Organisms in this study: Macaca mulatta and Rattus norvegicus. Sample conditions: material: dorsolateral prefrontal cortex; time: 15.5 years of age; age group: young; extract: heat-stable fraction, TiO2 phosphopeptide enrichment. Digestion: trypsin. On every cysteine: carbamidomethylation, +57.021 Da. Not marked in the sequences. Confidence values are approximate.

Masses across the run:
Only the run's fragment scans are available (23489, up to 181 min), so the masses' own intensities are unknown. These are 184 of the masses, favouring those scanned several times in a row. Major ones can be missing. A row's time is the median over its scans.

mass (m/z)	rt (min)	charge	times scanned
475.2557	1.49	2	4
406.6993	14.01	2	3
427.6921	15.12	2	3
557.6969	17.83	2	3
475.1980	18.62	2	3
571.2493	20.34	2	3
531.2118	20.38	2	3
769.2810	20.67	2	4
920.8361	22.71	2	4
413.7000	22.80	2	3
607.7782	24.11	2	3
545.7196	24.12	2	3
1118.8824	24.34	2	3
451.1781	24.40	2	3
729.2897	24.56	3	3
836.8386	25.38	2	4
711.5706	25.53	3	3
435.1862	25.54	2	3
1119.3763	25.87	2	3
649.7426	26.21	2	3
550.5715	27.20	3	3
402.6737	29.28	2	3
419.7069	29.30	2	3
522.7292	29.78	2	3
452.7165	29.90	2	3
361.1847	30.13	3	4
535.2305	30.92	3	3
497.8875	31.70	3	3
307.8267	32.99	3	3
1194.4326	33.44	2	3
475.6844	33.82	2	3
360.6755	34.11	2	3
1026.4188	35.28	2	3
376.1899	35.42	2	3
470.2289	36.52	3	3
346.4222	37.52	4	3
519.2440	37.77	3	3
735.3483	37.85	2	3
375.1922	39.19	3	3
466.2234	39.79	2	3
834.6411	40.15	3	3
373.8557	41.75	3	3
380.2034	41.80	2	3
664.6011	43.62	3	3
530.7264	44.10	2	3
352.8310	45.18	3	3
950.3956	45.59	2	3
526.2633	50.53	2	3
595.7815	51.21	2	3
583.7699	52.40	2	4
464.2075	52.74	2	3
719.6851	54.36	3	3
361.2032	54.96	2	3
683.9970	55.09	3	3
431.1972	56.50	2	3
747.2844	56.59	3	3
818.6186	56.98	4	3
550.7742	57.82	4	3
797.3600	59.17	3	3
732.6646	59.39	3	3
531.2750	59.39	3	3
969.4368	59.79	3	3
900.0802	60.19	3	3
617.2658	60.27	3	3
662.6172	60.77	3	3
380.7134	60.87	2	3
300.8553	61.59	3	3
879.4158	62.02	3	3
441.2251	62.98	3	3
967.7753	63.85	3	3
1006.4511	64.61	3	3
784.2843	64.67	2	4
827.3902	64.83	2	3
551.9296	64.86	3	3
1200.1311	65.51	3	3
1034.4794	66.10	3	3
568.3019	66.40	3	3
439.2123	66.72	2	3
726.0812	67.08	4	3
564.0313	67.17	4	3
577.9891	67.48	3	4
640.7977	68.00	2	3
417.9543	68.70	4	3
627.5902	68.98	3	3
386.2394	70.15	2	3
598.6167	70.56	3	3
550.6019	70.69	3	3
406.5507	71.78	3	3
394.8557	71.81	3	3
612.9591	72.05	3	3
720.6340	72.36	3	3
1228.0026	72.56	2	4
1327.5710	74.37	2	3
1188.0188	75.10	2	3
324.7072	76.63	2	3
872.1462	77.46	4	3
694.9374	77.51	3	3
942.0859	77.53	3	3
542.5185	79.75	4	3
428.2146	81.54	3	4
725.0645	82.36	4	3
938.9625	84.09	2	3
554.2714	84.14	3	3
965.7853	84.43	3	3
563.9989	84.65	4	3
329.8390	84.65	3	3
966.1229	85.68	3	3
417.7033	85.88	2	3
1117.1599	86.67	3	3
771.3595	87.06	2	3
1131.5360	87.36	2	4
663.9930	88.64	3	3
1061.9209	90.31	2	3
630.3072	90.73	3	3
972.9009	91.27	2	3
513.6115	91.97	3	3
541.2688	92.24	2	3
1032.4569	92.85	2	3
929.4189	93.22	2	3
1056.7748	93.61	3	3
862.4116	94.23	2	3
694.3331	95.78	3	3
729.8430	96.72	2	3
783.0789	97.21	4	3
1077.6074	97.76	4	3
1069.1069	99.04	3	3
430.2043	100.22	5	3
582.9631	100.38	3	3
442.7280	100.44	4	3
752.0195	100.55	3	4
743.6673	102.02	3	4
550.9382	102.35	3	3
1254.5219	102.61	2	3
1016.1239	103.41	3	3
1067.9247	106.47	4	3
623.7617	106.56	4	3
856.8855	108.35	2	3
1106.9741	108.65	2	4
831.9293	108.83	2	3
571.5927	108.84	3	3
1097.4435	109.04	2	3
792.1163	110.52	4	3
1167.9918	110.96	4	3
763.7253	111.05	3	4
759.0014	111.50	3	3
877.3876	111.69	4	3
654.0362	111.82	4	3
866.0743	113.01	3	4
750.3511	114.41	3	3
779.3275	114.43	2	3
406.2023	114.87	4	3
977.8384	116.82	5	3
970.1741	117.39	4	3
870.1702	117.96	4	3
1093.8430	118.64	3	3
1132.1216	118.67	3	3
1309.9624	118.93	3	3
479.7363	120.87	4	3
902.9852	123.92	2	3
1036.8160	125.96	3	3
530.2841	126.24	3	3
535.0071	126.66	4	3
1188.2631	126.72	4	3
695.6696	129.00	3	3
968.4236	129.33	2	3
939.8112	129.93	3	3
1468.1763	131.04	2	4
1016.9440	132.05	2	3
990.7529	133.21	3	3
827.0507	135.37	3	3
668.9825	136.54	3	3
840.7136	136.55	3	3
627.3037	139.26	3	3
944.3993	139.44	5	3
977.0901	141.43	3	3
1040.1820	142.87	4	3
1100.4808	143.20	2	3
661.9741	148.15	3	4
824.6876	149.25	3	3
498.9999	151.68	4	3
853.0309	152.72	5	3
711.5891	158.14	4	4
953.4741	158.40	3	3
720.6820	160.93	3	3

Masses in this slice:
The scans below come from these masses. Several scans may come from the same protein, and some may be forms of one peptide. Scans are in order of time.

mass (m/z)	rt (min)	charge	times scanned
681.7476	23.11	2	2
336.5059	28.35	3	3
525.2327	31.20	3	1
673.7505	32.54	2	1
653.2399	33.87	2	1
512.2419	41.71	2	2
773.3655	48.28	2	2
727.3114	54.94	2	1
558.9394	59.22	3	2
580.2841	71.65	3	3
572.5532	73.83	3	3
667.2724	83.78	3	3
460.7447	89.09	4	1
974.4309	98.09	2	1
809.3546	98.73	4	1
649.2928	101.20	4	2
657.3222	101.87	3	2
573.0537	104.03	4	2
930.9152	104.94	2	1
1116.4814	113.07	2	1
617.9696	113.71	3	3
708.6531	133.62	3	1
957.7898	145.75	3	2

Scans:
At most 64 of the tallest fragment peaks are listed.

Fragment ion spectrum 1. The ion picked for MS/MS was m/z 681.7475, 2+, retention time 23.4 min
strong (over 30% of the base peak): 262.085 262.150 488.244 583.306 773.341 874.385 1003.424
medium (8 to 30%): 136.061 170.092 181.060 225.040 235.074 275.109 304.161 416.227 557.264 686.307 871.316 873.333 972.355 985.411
Matches: {"NM(+15.99)ETSES(+79.97)PESR": "99%"}
Protein: BTB/POZ domain-containing protein 8 (C1H1orf146, A0A5F8A6B3)
Matched peaks: 262.085 b2+ | 262.150 y2+ | 488.244 y4+ | 557.264 y5-H3PO4+ | 686.307 y6-H3PO4+ | 773.341 y7-H3PO4+ | 871.316 y7+ | 874.385 y8-H3PO4+ | 972.355 y8+ | 1003.424 y9-H3PO4+

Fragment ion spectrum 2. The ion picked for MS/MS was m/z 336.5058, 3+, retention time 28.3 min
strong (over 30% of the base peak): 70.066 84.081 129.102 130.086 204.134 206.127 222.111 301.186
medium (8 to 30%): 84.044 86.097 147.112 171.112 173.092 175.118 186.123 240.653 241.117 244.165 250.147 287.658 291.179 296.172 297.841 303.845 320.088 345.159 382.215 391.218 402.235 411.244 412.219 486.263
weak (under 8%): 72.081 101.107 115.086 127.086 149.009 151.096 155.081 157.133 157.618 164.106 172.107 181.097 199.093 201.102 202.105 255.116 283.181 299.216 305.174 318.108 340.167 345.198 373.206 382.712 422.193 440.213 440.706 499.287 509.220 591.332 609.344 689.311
Matches: {"GKRS(+79.97)PTPGK": "99%"}
Protein: Microtubule associated protein 1A (EGK_17426, G7MX09)
Matched peaks: 70.066 immonium P | 84.081 immonium K-NH3 | 101.107 immonium K | 127.086 internal PG-CO | 129.102 y1-H2O+ | 130.086 y1-NH3+ | 147.112 y1+ | 151.096 y3++ | 155.081 internal PG | 186.123 b2+ | 204.134 y2+ | 206.127 b4-H3PO4++ | 250.147 y5++ | 255.116 b4++ | 301.186 y3+ | 303.845 parent-H3PO4+++ | 305.174 b6-H3PO4++ | 345.159 b6-H2O++ | 382.215 b8-H3PO4++ | 402.235 y4+ | 411.244 b4-H3PO4+ | 422.193 b8-H2O++ | 499.287 y5+ | 509.220 b4+ | 609.344 b6-H3PO4+ | 689.311 b6-H2O+

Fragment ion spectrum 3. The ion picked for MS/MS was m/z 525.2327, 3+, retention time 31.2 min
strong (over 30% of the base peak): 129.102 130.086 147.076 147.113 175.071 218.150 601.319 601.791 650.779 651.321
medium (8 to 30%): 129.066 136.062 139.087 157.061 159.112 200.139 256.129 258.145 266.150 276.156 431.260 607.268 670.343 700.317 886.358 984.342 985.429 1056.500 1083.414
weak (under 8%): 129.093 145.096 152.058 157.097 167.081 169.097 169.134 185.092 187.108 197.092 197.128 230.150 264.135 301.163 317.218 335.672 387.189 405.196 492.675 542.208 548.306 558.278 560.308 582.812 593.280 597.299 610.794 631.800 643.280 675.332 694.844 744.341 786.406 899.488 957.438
Matches: {"SSVSSRQS(+79.97)DENVAK": "80%", "SSVSS(+79.97)RQSDENVAK": "20%"}
Positional isomers that this scan does not fully resolve.
Protein: BTB/POZ domain-containing protein 8 (C1H1orf146, A0A5F8A6B3)
Matched peaks for the first candidate: 129.102 y1-H2O+ | 130.086 y1-NH3+ | 147.076 a2+ | 147.113 y1+ | 157.061 b2-H2O+ | 159.112 y3++ | 169.097 internal SV-H2O | 175.071 b2+ | 187.108 internal SV | 200.139 y2-H2O+ | 218.150 y2+ | 256.129 b3-H2O+ | 317.218 y3+ | 431.260 y4+ | 558.278 y10-H3PO4++ | 560.308 y5+ | 601.791 y11-H3PO4++ | 607.268 y10++ | 650.779 y11++ | 651.321 y12-H3PO4++ | 675.332 y6+ | 694.844 y13-H3PO4++ | 700.317 y12++

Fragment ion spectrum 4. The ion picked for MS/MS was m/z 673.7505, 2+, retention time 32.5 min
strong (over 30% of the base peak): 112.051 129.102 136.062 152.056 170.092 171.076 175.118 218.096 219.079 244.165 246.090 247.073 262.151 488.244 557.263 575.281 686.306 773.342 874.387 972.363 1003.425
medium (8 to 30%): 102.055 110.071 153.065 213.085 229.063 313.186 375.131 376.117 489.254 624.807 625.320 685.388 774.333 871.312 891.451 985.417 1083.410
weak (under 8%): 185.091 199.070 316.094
Against scan 1, this peptide measures about 15.99 Da lighter. The peaks in common include scan 1's y2+, y4+, y7+ and y8+. Moved by the same mass: that scan's b2+ to 246.090.
Matches: {"NMETSES(+79.97)PESR": "90%", "NMETS(+79.97)ESPESR": "5%"}
Positional isomers that this scan does not fully resolve.
Protein: BTB/POZ domain-containing protein 8 (C1H1orf146, A0A5F8A6B3)
Matched peaks for the first candidate: 102.055 immonium E | 175.118 y1+ | 218.096 a2+ | 229.063 b2-NH3+ | 246.090 b2+ | 262.151 y2+ | 375.131 b3+ | 488.244 y4+ | 557.263 y5-H3PO4+ | 686.306 y6-H3PO4+ | 773.342 y7-H3PO4+ | 871.312 y7+ | 874.387 y8-H3PO4+ | 972.363 y8+ | 1003.425 y9-H3PO4+

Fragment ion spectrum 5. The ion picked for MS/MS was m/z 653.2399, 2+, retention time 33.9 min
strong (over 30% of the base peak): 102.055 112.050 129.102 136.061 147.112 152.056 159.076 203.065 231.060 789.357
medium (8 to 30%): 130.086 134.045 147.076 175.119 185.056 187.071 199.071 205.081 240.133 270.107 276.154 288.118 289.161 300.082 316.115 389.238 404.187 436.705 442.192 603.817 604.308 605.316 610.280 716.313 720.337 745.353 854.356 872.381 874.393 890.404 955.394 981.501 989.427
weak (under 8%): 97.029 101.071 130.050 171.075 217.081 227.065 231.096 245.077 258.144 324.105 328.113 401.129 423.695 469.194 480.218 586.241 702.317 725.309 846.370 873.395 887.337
Matches: {"DDSTS(+79.97)DSELEK": "95%"}
Protein: Microtubule associated protein 1A (EGK_17426, G7MX09)
Matched peaks: 102.055 immonium E | 129.102 y1-H2O+ | 130.086 y1-NH3+ | 147.112 y1+ | 203.065 a2+ | 231.060 b2+ | 258.144 y2-H2O+ | 276.154 y2+ | 300.082 b3-H2O+ | 389.238 y3+ | 401.129 b4-H2O+ | 605.316 y5+ | 720.337 y6+ | 789.357 y7-H3PO4+ | 887.337 y7+ | 890.404 y8-H3PO4+

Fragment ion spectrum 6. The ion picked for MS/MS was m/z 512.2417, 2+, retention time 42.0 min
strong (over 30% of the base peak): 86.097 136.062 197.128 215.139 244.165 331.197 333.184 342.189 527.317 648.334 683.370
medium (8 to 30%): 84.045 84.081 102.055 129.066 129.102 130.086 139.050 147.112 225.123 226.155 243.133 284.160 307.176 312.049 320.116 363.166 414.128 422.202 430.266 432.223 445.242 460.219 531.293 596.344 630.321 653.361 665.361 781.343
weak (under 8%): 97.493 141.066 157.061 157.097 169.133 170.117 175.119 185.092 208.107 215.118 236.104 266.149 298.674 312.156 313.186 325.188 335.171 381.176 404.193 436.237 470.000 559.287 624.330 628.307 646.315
Matches: {"ELSS(+79.97)PVSPK": "98%"}
Protein: Microtubule associated protein 1A (EGK_17426, G7MX09)
Matched peaks: 84.045 immonium E-H2O | 84.081 immonium K-NH3 | 86.097 immonium L/I | 102.055 a1+ | 129.102 y1-H2O+ | 130.086 y1-NH3+ | 147.112 y1+ | 157.097 internal SP-CO | 169.133 internal PV-CO | 185.092 internal SP | 197.128 internal PV | 215.139 a2+ | 225.123 b2-H2O+ | 226.155 y2-H2O+ | 243.133 b2+ | 244.165 y2+ | 266.149 internal PVS-H2O | 284.160 internal PVS | 298.674 y6-H3PO4++ | 312.156 b3-H2O+ | 313.186 y3-H2O+ | 331.197 y3+ | 342.189 y7-H3PO4++ | 430.266 y4+ | 527.317 y5+ | 596.344 y6-H3PO4+ | 683.370 y7-H3PO4+ | 781.343 y7+

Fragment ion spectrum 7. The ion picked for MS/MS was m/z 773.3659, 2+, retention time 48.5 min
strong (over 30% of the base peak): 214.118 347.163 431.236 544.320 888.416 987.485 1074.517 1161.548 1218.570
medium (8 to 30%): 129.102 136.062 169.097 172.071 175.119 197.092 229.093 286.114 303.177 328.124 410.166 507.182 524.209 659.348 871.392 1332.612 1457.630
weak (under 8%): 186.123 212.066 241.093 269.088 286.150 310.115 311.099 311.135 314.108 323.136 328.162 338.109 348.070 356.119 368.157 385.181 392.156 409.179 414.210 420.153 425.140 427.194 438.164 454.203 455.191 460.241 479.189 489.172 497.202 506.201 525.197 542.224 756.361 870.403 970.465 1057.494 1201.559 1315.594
Matches: {"VNNGSSVDNDIQQR": "99%"}
Protein: BTB/POZ domain-containing protein 8 (C1H1orf146, A0A5F8A6B3)
Matched peaks: 172.071 internal NG | 175.119 y1+ | 186.123 a2+ | 197.092 b2-NH3+ | 214.118 b2+ | 229.093 internal NN | 286.114 internal NNG | 286.150 y2-NH3+ | 303.177 y2+ | 311.135 b3-NH3+ | 328.162 b3+ | 368.157 b4-NH3+ | 385.181 b4+ | 414.210 y3-NH3+ | 431.236 y3+ | 454.203 b5-H2O+ | 455.191 b5-NH3+ | 542.224 b6-NH3+ | 544.320 y4+ | 659.348 y5+ | 756.361 y6-NH3+ | 870.403 y7-H2O+ | 871.392 y7-NH3+ | 888.416 y7+ | 970.465 y8-NH3+ | 987.485 y8+ | 1057.494 y9-NH3+ | 1074.517 y9+ | 1161.548 y10+ | 1218.570 y11+ | 1315.594 y12-NH3+ | 1332.612 y12+

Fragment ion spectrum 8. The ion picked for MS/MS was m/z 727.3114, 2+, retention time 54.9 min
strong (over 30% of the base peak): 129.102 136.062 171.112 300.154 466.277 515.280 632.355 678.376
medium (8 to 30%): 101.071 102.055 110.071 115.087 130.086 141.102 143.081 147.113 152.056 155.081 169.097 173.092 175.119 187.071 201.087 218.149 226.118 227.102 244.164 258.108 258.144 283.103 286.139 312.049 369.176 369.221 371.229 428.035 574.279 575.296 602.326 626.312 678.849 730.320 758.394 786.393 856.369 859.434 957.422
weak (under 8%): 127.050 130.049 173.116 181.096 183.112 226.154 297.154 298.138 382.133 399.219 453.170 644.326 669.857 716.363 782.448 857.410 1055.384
Matches: {"LGEVTGS(+79.97)PS(+79.97)PPPR": "90%", "LGEVT(+79.97)GSPS(+79.97)PPPR": "10%"}
Positional isomers that this scan does not fully resolve.
Protein: Sorbin and SH3 domain containing 2 (SORBS2, A0A5F7ZCW2)
Matched peaks for the first candidate: 102.055 immonium E | 171.112 b2+ | 175.119 y1+ | 258.144 internal VTG | 286.139 internal GEV | 300.154 b3+ | 369.221 y3+ | 371.229 a4+ | 399.219 b4+ | 466.277 y4+ | 626.312 b7-H3PO4+ | 632.355 y6-H3PO4+ | 730.320 y6+ | 856.369 y8-H3PO4+ | 957.422 y9-H3PO4+ | 1055.384 y9+

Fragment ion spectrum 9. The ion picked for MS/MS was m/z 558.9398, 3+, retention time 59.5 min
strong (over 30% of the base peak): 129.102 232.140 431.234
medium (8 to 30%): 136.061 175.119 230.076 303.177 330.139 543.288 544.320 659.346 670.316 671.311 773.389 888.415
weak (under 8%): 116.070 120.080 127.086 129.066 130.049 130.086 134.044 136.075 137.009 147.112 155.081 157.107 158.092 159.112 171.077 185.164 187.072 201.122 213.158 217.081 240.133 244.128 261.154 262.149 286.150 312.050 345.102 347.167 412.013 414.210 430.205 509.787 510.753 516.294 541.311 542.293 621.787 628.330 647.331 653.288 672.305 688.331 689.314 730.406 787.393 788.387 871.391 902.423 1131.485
Against scan 7, the neutral mass is about 129.08 Da heavier. Shared peaks include that scan's y1+, y2+, y3+, y4+, y5+ and y7+.
Matches: {"KVNN(+0.98)GSSVDNDIQQR": "80%", "KVN(+0.98)NGSSVDNDIQQR": "20%"}
Positional isomers that this scan does not fully resolve.
Protein: BTB/POZ domain-containing protein 8 (C1H1orf146, A0A5F8A6B3)
Matched peaks for the first candidate: 157.107 y1-H2O+ | 158.092 y1-NH3+ | 175.119 y1+ | 286.150 y2-NH3+ | 303.177 y2+ | 345.102 internal DND | 414.210 y3-NH3+ | 431.234 y3+ | 544.320 y4+ | 659.346 y5+ | 670.316 b7-H2O+ | 688.331 b7+ | 773.389 y6+ | 787.393 b8+ | 871.391 y7-NH3+ | 888.415 y7+ | 902.423 b9+ | 1131.485 b11+

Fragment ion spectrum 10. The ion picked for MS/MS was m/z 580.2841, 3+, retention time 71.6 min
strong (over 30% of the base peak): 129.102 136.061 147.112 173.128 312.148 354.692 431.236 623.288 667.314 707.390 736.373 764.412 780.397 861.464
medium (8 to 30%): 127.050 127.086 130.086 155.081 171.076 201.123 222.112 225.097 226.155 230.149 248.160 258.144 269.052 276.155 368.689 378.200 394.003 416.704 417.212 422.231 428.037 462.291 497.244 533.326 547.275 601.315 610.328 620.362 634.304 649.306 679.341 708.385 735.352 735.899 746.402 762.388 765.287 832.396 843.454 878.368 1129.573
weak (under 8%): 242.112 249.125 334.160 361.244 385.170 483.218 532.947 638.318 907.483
Matches: {"TS(+79.97)PGRADLPGSSATLTK": "90%", "T(+79.97)SPGRADLPGSSATLTK": "10%"}
Positional isomers that this scan does not fully resolve.
Protein: Sorbin and SH3 domain containing 2 (SORBS2, A0A5F7ZCW2)
Matched peaks for the first candidate: 127.086 internal PG-CO | 129.102 y1-H2O+ | 130.086 y1-NH3+ | 147.112 y1+ | 155.081 internal PG | 171.076 b2-H3PO4+ | 230.149 y2-H2O+ | 242.112 internal PGS | 248.160 y2+ | 269.052 b2+ | 334.160 b7-H3PO4++ | 361.244 y3+ | 422.231 y9-H2O++ | 431.236 y9++ | 462.291 y4+ | 497.244 internal PGRAD | 533.326 y5+ | 610.328 internal PGRADL | 620.362 y6+ | 667.314 b7-H3PO4+ | 707.390 y7+ | 735.899 y15++ | 746.402 y8-H2O+ | 764.412 y8+ | 765.287 b7+ | 780.397 b8-H3PO4+ | 843.454 y9-H2O+ | 861.464 y9+ | 878.368 b8+

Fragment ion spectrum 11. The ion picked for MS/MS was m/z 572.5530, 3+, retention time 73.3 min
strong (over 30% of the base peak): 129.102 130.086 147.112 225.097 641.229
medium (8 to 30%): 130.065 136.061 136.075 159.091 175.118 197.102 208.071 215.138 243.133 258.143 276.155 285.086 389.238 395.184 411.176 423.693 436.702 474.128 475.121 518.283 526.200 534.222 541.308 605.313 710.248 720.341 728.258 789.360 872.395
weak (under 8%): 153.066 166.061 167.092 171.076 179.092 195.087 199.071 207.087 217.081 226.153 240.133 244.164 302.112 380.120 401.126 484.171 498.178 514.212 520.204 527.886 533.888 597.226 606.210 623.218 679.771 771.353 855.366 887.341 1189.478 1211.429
Compared with scan 5, this peptide measures about 410.17 Da heavier. The peaks in common include that scan's y1+, y2+, y3+, y5+, y6+ and y7+. Shifted by that mass: that scan's b2+ to 641.229 (b5+ here).
Matches: {"SHWDDSTS(+79.97)DSELEK": "98%"}
Protein: Microtubule associated protein 1A (EGK_17426, G7MX09)
Matched peaks: 129.102 y1-H2O+ | 130.086 y1-NH3+ | 147.112 y1+ | 159.091 immonium W | 197.102 a2+ | 199.071 internal SE-H2O | 207.087 b2-H2O+ | 215.138 internal EL-CO | 217.081 internal SE | 225.097 b2+ | 243.133 internal EL | 258.143 y2-H2O+ | 276.155 y2+ | 302.112 internal WD | 389.238 y3+ | 395.184 y7-H3PO4++ | 411.176 b3+ | 518.283 y4+ | 526.200 b4+ | 605.313 y5+ | 623.218 b5-H2O+ | 641.229 b5+ | 710.248 b6-H2O+ | 720.341 y6+ | 728.258 b6+ | 789.360 y7-H3PO4+ | 887.341 y7+

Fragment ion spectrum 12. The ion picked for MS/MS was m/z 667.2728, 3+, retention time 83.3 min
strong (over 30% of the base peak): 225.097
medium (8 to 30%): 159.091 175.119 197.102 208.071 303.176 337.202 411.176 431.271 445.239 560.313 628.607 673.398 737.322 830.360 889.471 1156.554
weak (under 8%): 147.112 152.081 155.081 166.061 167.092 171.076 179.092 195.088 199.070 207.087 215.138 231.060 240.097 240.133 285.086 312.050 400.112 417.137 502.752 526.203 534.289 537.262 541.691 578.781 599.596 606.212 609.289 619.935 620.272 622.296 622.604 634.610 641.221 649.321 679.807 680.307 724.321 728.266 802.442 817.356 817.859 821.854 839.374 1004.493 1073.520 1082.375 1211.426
Against scan 11, this peptide measures about 284.16 Da heavier. The peaks in common include scan 11's b2+, b3+, b4+ and b6+. Shifted by that mass: scan 11's y1+ to 431.271 (y4+ here), y2+ to 560.313 (y5+ here), y3+ to 673.398 (y6+ here), y4+ to 802.442 (y7+ here), y5+ to 889.471 (y8+ here).
Matches: {"SHWDDSTS(+79.97)DSELEKGAR": "98%"}
Protein: Microtubule associated protein 1A (EGK_17426, G7MX09)
Matched peaks: 159.091 immonium W | 175.119 y1+ | 197.102 a2+ | 207.087 b2-H2O+ | 225.097 b2+ | 231.060 internal DD | 303.176 y3+ | 337.202 y6++ | 411.176 b3+ | 417.137 internal WDD | 431.271 y4+ | 445.239 y8++ | 502.752 y9++ | 526.203 b4+ | 537.262 y10-H3PO4++ | 560.313 y5+ | 634.610 parent-H3PO4+++ | 673.398 y6+ | 728.266 b6+ | 802.442 y7+ | 839.374 y15-H3PO4++ | 889.471 y8+ | 1004.493 y9+ | 1073.520 y10-H3PO4+

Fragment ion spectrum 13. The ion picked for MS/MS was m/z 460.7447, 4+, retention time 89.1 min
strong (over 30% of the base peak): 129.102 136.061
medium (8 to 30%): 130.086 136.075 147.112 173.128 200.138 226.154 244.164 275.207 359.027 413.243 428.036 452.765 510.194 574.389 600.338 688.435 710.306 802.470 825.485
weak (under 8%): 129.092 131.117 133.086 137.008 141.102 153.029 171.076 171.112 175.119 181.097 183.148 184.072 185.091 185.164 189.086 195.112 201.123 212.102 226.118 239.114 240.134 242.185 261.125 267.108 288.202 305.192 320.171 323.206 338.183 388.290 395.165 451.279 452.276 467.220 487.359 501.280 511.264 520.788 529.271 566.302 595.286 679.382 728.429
Matches: {"SIHEQDTNINNSVLKK": "99%"}
Protein: BTB/POZ domain-containing protein 8 (C1H1orf146, A0A5F8A6B3)
Matched peaks: 129.102 y1-H2O+ | 130.086 y1-NH3+ | 147.112 y1+ | 173.128 a2+ | 201.123 b2+ | 275.207 y2+ | 320.171 b3-H2O+ | 338.183 b3+ | 388.290 y3+ | 395.165 internal HEQ | 467.220 b4+ | 487.359 y4+ | 510.194 internal HEQD | 574.389 y5+ | 595.286 b5+ | 688.435 y6+ | 710.306 b6+ | 802.470 y7+

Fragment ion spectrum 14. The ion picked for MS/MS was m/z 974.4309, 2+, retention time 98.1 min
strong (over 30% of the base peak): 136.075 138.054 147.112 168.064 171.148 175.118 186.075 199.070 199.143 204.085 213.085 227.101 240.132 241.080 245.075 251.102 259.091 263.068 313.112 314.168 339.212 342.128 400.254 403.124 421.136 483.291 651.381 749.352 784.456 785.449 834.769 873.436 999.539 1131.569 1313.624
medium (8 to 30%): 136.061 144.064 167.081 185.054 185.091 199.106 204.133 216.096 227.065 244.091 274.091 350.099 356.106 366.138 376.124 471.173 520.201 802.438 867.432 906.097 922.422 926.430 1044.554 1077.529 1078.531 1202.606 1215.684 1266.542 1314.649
Matches: {"M(+15.99)DSAVQAS(+79.97)LSLPAT(+79.97)PVGK": "50%", "M(+15.99)DSAVQASLS(+79.97)LPAT(+79.97)PVGK": "50%"}
Positional isomers that this scan does not fully resolve.
Protein: Nuclear distribution protein nudE-like 1 (NDEL1, A0A5F8A9T7)
Matched peaks for the first candidate: 147.112 y1+ | 199.070 b2-CH4SO+ | 204.133 y2+ | 263.068 b2+ | 350.099 b3+ | 400.254 y4+ | 403.124 b4-H2O+ | 421.136 b4+ | 483.291 y5-H3PO4+ | 520.201 b5+ | 651.381 y7-H3PO4+ | 749.352 y7+ | 1131.569 y11-H3PO4+ | 1202.606 y12-H3PO4+

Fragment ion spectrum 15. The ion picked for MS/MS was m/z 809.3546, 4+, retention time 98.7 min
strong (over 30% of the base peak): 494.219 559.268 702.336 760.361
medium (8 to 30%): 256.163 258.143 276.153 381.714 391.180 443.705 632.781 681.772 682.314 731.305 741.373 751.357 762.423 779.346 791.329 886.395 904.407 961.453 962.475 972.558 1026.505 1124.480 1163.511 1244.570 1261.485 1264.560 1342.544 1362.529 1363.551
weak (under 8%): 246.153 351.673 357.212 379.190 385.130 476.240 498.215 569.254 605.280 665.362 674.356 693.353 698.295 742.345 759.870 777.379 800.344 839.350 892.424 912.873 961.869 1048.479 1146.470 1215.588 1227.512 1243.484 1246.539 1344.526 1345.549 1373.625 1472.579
Matches: {"SEKEAQS(+79.97)PS(+79.97)PPHPISM(+15.99)GPPTLWPETEAR with an M+2 precursor": "15%", "S(+79.97)EKEAQS(+79.97)PSPPHPISM(+15.99)GPPTLWPETEAR with an M+2 precursor": "5%", "S(+79.97)EKEAQSPS(+79.97)PPHPISM(+15.99)GPPTLWPETEAR with an M+2 precursor": "5%", "anything else": "75%"}
Positional isomers that this scan does not fully resolve.
Protein: Microtubule associated protein 1A (EGK_17426, G7MX09), if the peptide is right
Matched peaks for the first candidate: 246.153 y2+ | 351.673 y6++ | 476.240 y4+ | 605.280 y5+ | 702.336 y6+ | 742.345 b7-H3PO4+

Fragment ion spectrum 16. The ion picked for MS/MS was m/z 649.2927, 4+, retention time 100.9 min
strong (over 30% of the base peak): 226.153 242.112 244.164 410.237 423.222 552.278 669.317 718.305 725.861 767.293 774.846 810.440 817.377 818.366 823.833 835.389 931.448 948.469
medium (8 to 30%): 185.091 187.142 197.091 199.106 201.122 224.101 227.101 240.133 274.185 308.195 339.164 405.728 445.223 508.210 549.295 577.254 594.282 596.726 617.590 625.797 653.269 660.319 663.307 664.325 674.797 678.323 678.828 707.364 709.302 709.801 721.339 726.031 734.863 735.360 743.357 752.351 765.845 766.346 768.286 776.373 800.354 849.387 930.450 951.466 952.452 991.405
Matches: {"GPSPPLN(+0.98)GNILSCSPDRRS(+79.97)PS(+79.97)PK": "85%", "anything else": "15%"}
Protein: Microtubule associated protein 1A (EGK_17426, G7MX09)
Matched peaks: 185.091 internal PS | 201.122 internal LS | 224.101 b3-H2O+ | 226.153 y2-H2O+ | 242.112 b3+ | 244.164 y2+ | 308.195 internal PPL | 339.164 b4+ | 410.237 y4-H3PO4+ | 423.222 internal PPLN(+0.98) | 445.223 y7-H3PO4++ | 508.210 y4+ | 549.295 b6+ | 577.254 internal RRS(+79.97)P | 594.282 internal PPLN(+0.98)GN | 664.325 b7+ | 674.797 y11-H3PO4++ | 718.305 y12-H3PO4++ | 721.339 b8+ | 767.293 y12++ | 774.846 y13-H3PO4++ | 817.377 b9-H2O+ | 818.366 b9-NH3+ | 823.833 y13++ | 835.389 b9+ | 930.450 b10-H2O+ | 931.448 b10-NH3+ | 948.469 b10+ | 951.466 b18-H2O++

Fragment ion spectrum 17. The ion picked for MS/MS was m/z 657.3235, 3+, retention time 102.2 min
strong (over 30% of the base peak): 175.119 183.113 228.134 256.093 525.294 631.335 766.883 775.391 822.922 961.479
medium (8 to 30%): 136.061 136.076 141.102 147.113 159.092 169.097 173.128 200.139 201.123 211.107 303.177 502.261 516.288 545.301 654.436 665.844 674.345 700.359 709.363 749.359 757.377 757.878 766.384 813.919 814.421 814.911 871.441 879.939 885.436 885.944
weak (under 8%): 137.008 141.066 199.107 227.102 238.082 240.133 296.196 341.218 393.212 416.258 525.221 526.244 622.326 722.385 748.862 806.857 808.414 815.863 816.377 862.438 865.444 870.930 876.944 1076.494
Matches: {"LNINSS(+79.97)PDEHEPLLRR": "98%"}
Protein: Bone morphogenetic protein receptor type-2 (EGK_04699, G7N8P4)
Matched peaks: 175.119 y1+ | 199.107 internal EP-CO | 200.139 a2+ | 211.107 b2-NH3+ | 227.102 internal EP | 228.134 b2+ | 341.218 b3+ | 516.288 y8-H2O++ | 525.294 y8++ | 622.326 y10-H2O++ | 631.335 y10++ | 654.436 y5+ | 665.844 y11-H3PO4++ | 709.363 y12-H3PO4++ | 766.384 y13-H3PO4++ | 766.883 y13-H3PO4++ isotope | 806.857 y13-NH3++ | 822.922 y14-H3PO4++ | 879.939 y15-H3PO4++

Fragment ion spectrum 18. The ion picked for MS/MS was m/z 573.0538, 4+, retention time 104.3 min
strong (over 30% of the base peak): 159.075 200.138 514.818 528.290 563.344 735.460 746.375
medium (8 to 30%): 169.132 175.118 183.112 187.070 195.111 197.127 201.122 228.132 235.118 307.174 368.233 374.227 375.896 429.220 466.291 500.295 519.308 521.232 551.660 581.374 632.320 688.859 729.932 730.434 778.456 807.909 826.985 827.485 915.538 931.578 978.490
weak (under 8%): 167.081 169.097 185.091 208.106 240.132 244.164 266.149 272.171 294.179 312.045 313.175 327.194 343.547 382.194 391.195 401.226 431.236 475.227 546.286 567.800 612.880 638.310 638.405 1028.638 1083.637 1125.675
Matches: {"DASS(+79.97)PVPPPHVPPPVPPLRPR": "85%", "DAS(+79.97)SPVPPPHVPPPVPPLRPR": "15%"}
Positional isomers that this scan does not fully resolve.
Protein: Sorbin and SH3 domain containing 2 (SORBS2, A0A5F7ZCW2)
Matched peaks for the first candidate: 159.075 a2+ | 169.132 internal PV-CO | 175.118 y1+ | 187.070 b2+ | 195.111 internal PP | 197.127 internal PV | 235.118 internal PH | 272.171 y2+ | 294.179 internal PVP | 343.547 y9+++ | 368.233 y6++ | 375.896 y10+++ | 429.220 internal PPPH | 431.236 internal PPHV | 466.291 y8++ | 514.818 y9++ | 519.308 y14+++ | 528.290 internal PPPHV | 551.660 y15+++ | 563.344 y10++ | 612.880 y11++ | 638.405 y5+ | 729.932 y13++ | 730.434 y13++ isotope | 735.460 y6+ | 778.456 y14++ | 826.985 y15++ | 827.485 y15++ isotope | 931.578 y8+ | 1028.638 y9+ | 1125.675 y10+

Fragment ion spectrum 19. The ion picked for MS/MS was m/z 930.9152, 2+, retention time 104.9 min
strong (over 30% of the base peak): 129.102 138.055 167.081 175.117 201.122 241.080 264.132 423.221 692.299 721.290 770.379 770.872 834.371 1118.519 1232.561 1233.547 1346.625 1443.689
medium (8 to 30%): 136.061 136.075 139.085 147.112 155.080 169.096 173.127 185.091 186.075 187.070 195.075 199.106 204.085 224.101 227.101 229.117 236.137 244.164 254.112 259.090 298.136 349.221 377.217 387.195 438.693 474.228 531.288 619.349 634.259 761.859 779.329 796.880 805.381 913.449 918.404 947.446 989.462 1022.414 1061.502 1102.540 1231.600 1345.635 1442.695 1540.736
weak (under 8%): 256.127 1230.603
Matches: {"GPS(+79.97)PPLNGNILSCSPDR": "99%"}
Protein: Microtubule associated protein 1A (EGK_17426, G7MX09)
Matched peaks: 155.080 b2+ | 175.117 y1+ | 224.101 b3-H3PO4+ | 387.195 y3+ | 474.228 y4+ | 531.288 b6-H3PO4+ | 634.259 y5+ | 721.290 y6+ | 761.859 y14-NH3++ | 770.379 y14++ | 834.371 y7+ | 947.446 y8+ | 1061.502 y9+ | 1118.519 y10+ | 1232.561 y11+ | 1345.635 y12+ | 1442.695 y13+

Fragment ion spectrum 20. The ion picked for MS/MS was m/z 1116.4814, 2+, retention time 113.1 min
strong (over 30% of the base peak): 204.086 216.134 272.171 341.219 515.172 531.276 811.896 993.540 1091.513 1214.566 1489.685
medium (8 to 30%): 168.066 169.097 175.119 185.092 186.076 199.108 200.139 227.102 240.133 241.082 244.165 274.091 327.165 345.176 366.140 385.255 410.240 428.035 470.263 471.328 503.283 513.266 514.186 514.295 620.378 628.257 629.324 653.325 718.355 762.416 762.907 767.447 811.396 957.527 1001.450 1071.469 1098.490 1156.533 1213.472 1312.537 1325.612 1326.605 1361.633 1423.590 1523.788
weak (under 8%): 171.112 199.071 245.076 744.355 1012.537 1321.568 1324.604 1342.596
Matches: {"QSSNDLFQVNSTS(+79.97)DDEIPR": "55%", "QSSNDLFQVNS(+79.97)TSDDEIPR": "25%", "QSSNDLFQVNST(+79.97)SDDEIPR": "15%"}
Positional isomers that this scan does not fully resolve.
Protein: BTB/POZ domain-containing protein 8 (C1H1orf146, A0A5F8A6B3)
Matched peaks for the first candidate: 175.119 y1+ | 199.071 b2-NH3+ | 272.171 y2+ | 385.255 y3+ | 514.186 b5-H2O+ | 514.295 y4+ | 515.172 b5-NH3+ | 628.257 b6-NH3+ | 629.324 y5+ | 744.355 y6+ | 1213.472 y10+ | 1214.566 y11-H3PO4+ | 1312.537 y11+ | 1489.685 y13-H3PO4+

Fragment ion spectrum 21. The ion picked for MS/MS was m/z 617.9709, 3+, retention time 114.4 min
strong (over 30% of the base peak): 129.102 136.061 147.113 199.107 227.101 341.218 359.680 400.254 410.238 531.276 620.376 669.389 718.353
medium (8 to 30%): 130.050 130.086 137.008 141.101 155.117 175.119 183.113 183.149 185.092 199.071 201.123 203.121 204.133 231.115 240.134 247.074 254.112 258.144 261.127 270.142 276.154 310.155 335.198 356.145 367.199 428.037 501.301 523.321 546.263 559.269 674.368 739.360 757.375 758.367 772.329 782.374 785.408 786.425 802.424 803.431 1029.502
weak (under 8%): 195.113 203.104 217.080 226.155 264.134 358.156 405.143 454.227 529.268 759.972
Matches: {"MDSAVQASLS(+79.97)LPATPVGK": "55%", "MDSAVQAS(+79.97)LSLPATPVGK": "35%"}
Positional isomers that this scan does not fully resolve.
Protein: Nuclear distribution protein nudE-like 1 (NDEL1, A0A5F8A9T7)
Matched peaks for the first candidate: 129.102 y1-H2O+ | 130.086 y1-NH3+ | 147.113 y1+ | 204.133 y2+ | 247.074 b2+ | 335.198 y7++ | 400.254 y4+ | 405.143 b4+ | 501.301 y5+ | 669.389 y7+ | 772.329 b8-H2O+

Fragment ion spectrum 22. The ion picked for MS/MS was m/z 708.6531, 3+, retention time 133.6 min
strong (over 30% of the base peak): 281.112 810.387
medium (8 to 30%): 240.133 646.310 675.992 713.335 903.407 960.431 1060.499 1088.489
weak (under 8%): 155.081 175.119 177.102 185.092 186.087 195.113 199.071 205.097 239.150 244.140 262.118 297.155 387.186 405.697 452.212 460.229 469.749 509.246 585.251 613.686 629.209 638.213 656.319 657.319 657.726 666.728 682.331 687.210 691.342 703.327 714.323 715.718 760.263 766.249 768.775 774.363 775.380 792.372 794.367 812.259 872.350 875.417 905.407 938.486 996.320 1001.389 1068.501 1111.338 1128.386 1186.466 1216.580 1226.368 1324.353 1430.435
Matches: {"SRFS(+79.97)WGAEGQKPGFGYGGR": "90%", "S(+79.97)RFSWGAEGQKPGFGYGGR": "5%"}
Positional isomers that this scan does not fully resolve.
Protein: Myelin basic protein (EGK_09789, A0A8J8YSG1)
Matched peaks for the first candidate: 155.081 internal PG | 175.119 y1+ | 177.102 internal GF-CO | 186.087 internal GQ | 205.097 internal GF | 244.140 b2+ | 262.118 internal GFG | 405.697 y8++ | 452.212 b8-H3PO4++ | 460.229 b4-H3PO4+ | 469.749 y9++ | 509.246 y5+ | 646.310 b5-H3PO4+ | 656.319 y6+ | 657.319 b12-H3PO4++ | 675.992 parent-H3PO4+++ | 682.331 y14-NH3++ | 703.327 b6-H3PO4+ | 713.335 y7+ | 774.363 b7-H3PO4+ | 810.387 y8+ | 872.350 b7+ | 903.407 b8-H3PO4+ | 938.486 y9+ | 960.431 b9-H3PO4+ | 1001.389 b8+ | 1088.489 b10-H3PO4+ | 1186.466 b10+ | 1216.580 b11-H3PO4+

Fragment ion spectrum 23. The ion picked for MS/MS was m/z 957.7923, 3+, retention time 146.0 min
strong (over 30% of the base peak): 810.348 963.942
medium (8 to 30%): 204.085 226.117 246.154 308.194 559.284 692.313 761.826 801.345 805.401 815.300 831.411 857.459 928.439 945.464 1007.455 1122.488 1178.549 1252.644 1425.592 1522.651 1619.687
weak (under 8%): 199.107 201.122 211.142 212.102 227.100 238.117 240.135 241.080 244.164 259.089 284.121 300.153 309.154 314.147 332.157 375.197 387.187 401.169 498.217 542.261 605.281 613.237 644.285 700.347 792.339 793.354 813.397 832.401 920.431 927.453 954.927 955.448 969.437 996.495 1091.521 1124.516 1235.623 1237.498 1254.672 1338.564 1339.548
Matches: {"GELSPSFLNPPLPPSTDDSDLSTEEAR": "99%"}
Protein: Microtubule associated protein 1A (EGK_17426, G7MX09)
Matched peaks: 201.122 internal LS | 211.142 internal PL | 212.102 internal NP | 241.080 internal EE-H2O | 246.154 y2+ | 259.089 internal EE | 300.153 b3+ | 308.194 internal PPL | 309.154 internal NPP | 314.147 internal PSF-H2O | 332.157 internal PSF | 375.197 y3+ | 387.187 b4+ | 498.217 internal PPSTD | 559.284 internal PSFLN | 605.281 y5+ | 613.237 internal PPSTDD | 692.313 y6+ | 761.826 y14++ | 801.345 y15-H2O++ | 805.401 y7+ | 810.348 y15++ | 813.397 b8-H2O+ | 831.411 b8+ | 920.431 y8+ | 927.453 b9-H2O+ | 928.439 b9-NH3+ | 945.464 b9+ | 954.927 y18-H2O++ | 955.448 y18-NH3++ | 963.942 y18++ | 1007.455 y9+ | 1122.488 y10+ | 1235.623 b12-NH3+ | 1237.498 y11+ | 1252.644 b12+ | 1338.564 y12+ | 1425.592 y13+ | 1522.651 y14+ | 1619.687 y15+

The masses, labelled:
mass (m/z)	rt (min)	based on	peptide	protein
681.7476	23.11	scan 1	NM(+15.99)ETSES(+79.97)PESR	C1H1orf146
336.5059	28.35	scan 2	GKRS(+79.97)PTPGK	Microtubule associated protein 1A (G7MX09)
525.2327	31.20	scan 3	SSVSSRQS(+79.97)DENVAK (site uncertain)	C1H1orf146
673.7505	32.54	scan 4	NMETSES(+79.97)PESR (site uncertain)	C1H1orf146
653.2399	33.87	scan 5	DDSTS(+79.97)DSELEK	Microtubule associated protein 1A (G7MX09)
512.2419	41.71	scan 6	ELSS(+79.97)PVSPK	Microtubule associated protein 1A (G7MX09)
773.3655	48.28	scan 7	VNNGSSVDNDIQQR	C1H1orf146
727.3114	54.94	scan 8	LGEVTGS(+79.97)PS(+79.97)PPPR (site uncertain)	SORBS2
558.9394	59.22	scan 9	KVNN(+0.98)GSSVDNDIQQR (site uncertain)	C1H1orf146
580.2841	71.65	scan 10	TS(+79.97)PGRADLPGSSATLTK (site uncertain)	SORBS2
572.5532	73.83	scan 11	SHWDDSTS(+79.97)DSELEK	Microtubule associated protein 1A (G7MX09)
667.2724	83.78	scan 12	SHWDDSTS(+79.97)DSELEKGAR	Microtubule associated protein 1A (G7MX09)
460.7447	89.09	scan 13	SIHEQDTNINNSVLKK	C1H1orf146
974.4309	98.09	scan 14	M(+15.99)DSAVQAS(+79.97)LSLPAT(+79.97)PVGK (site uncertain)	NDEL1
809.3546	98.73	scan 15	SEKEAQS(+79.97)PS(+79.97)PPHPISM(+15.99)GPPTLWPETEAR with an M+2 precursor (only a guess)	Microtubule associated protein 1A (G7MX09), if the peptide is right
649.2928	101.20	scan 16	GPSPPLN(+0.98)GNILSCSPDRRS(+79.97)PS(+79.97)PK	Microtubule associated protein 1A (G7MX09)
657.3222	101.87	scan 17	LNINSS(+79.97)PDEHEPLLRR	Bone morphogenetic protein receptor type-2 (G7N8P4)
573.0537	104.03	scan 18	DASS(+79.97)PVPPPHVPPPVPPLRPR (site uncertain)	SORBS2
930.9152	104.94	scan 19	GPS(+79.97)PPLNGNILSCSPDR	Microtubule associated protein 1A (G7MX09)
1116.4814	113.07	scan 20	QSSNDLFQVNSTS(+79.97)DDEIPR (site uncertain)	C1H1orf146
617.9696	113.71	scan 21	MDSAVQASLS(+79.97)LPATPVGK (site uncertain)	NDEL1
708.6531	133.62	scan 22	SRFS(+79.97)WGAEGQKPGFGYGGR (site uncertain)	Myelin basic protein (A0A8J8YSG1)
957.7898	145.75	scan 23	GELSPSFLNPPLPPSTDDSDLSTEEAR	Microtubule associated protein 1A (G7MX09)

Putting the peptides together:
- Scans 1, 3, 4, 7, 9, 13 and 20: 6 peptides of BTB/POZ domain-containing protein 8 (C1H1orf146, A0A5F8A6B3). These scans cover residues 974-989, 1043-1056, 1385-1395, 1497-1515 and 1726-1740 of its 1964 residues.
- Scans 2, 5, 6, 11, 12, 16, 19 and 23: 8 peptides of Microtubule associated protein 1A (EGK_17426, G7MX09). These scans cover residues 2297-2305, 2353-2375, 2380-2396, 2727-2753 and 2815-2823 of its 2992 residues. Scan 15 may belong here too.
- Scans 8, 10 and 18: 3 peptides of Sorbin and SH3 domain containing 2 (SORBS2, A0A5F7ZCW2). These scans cover residues 447-467, 536-548 and 633-649 of its 1246 residues.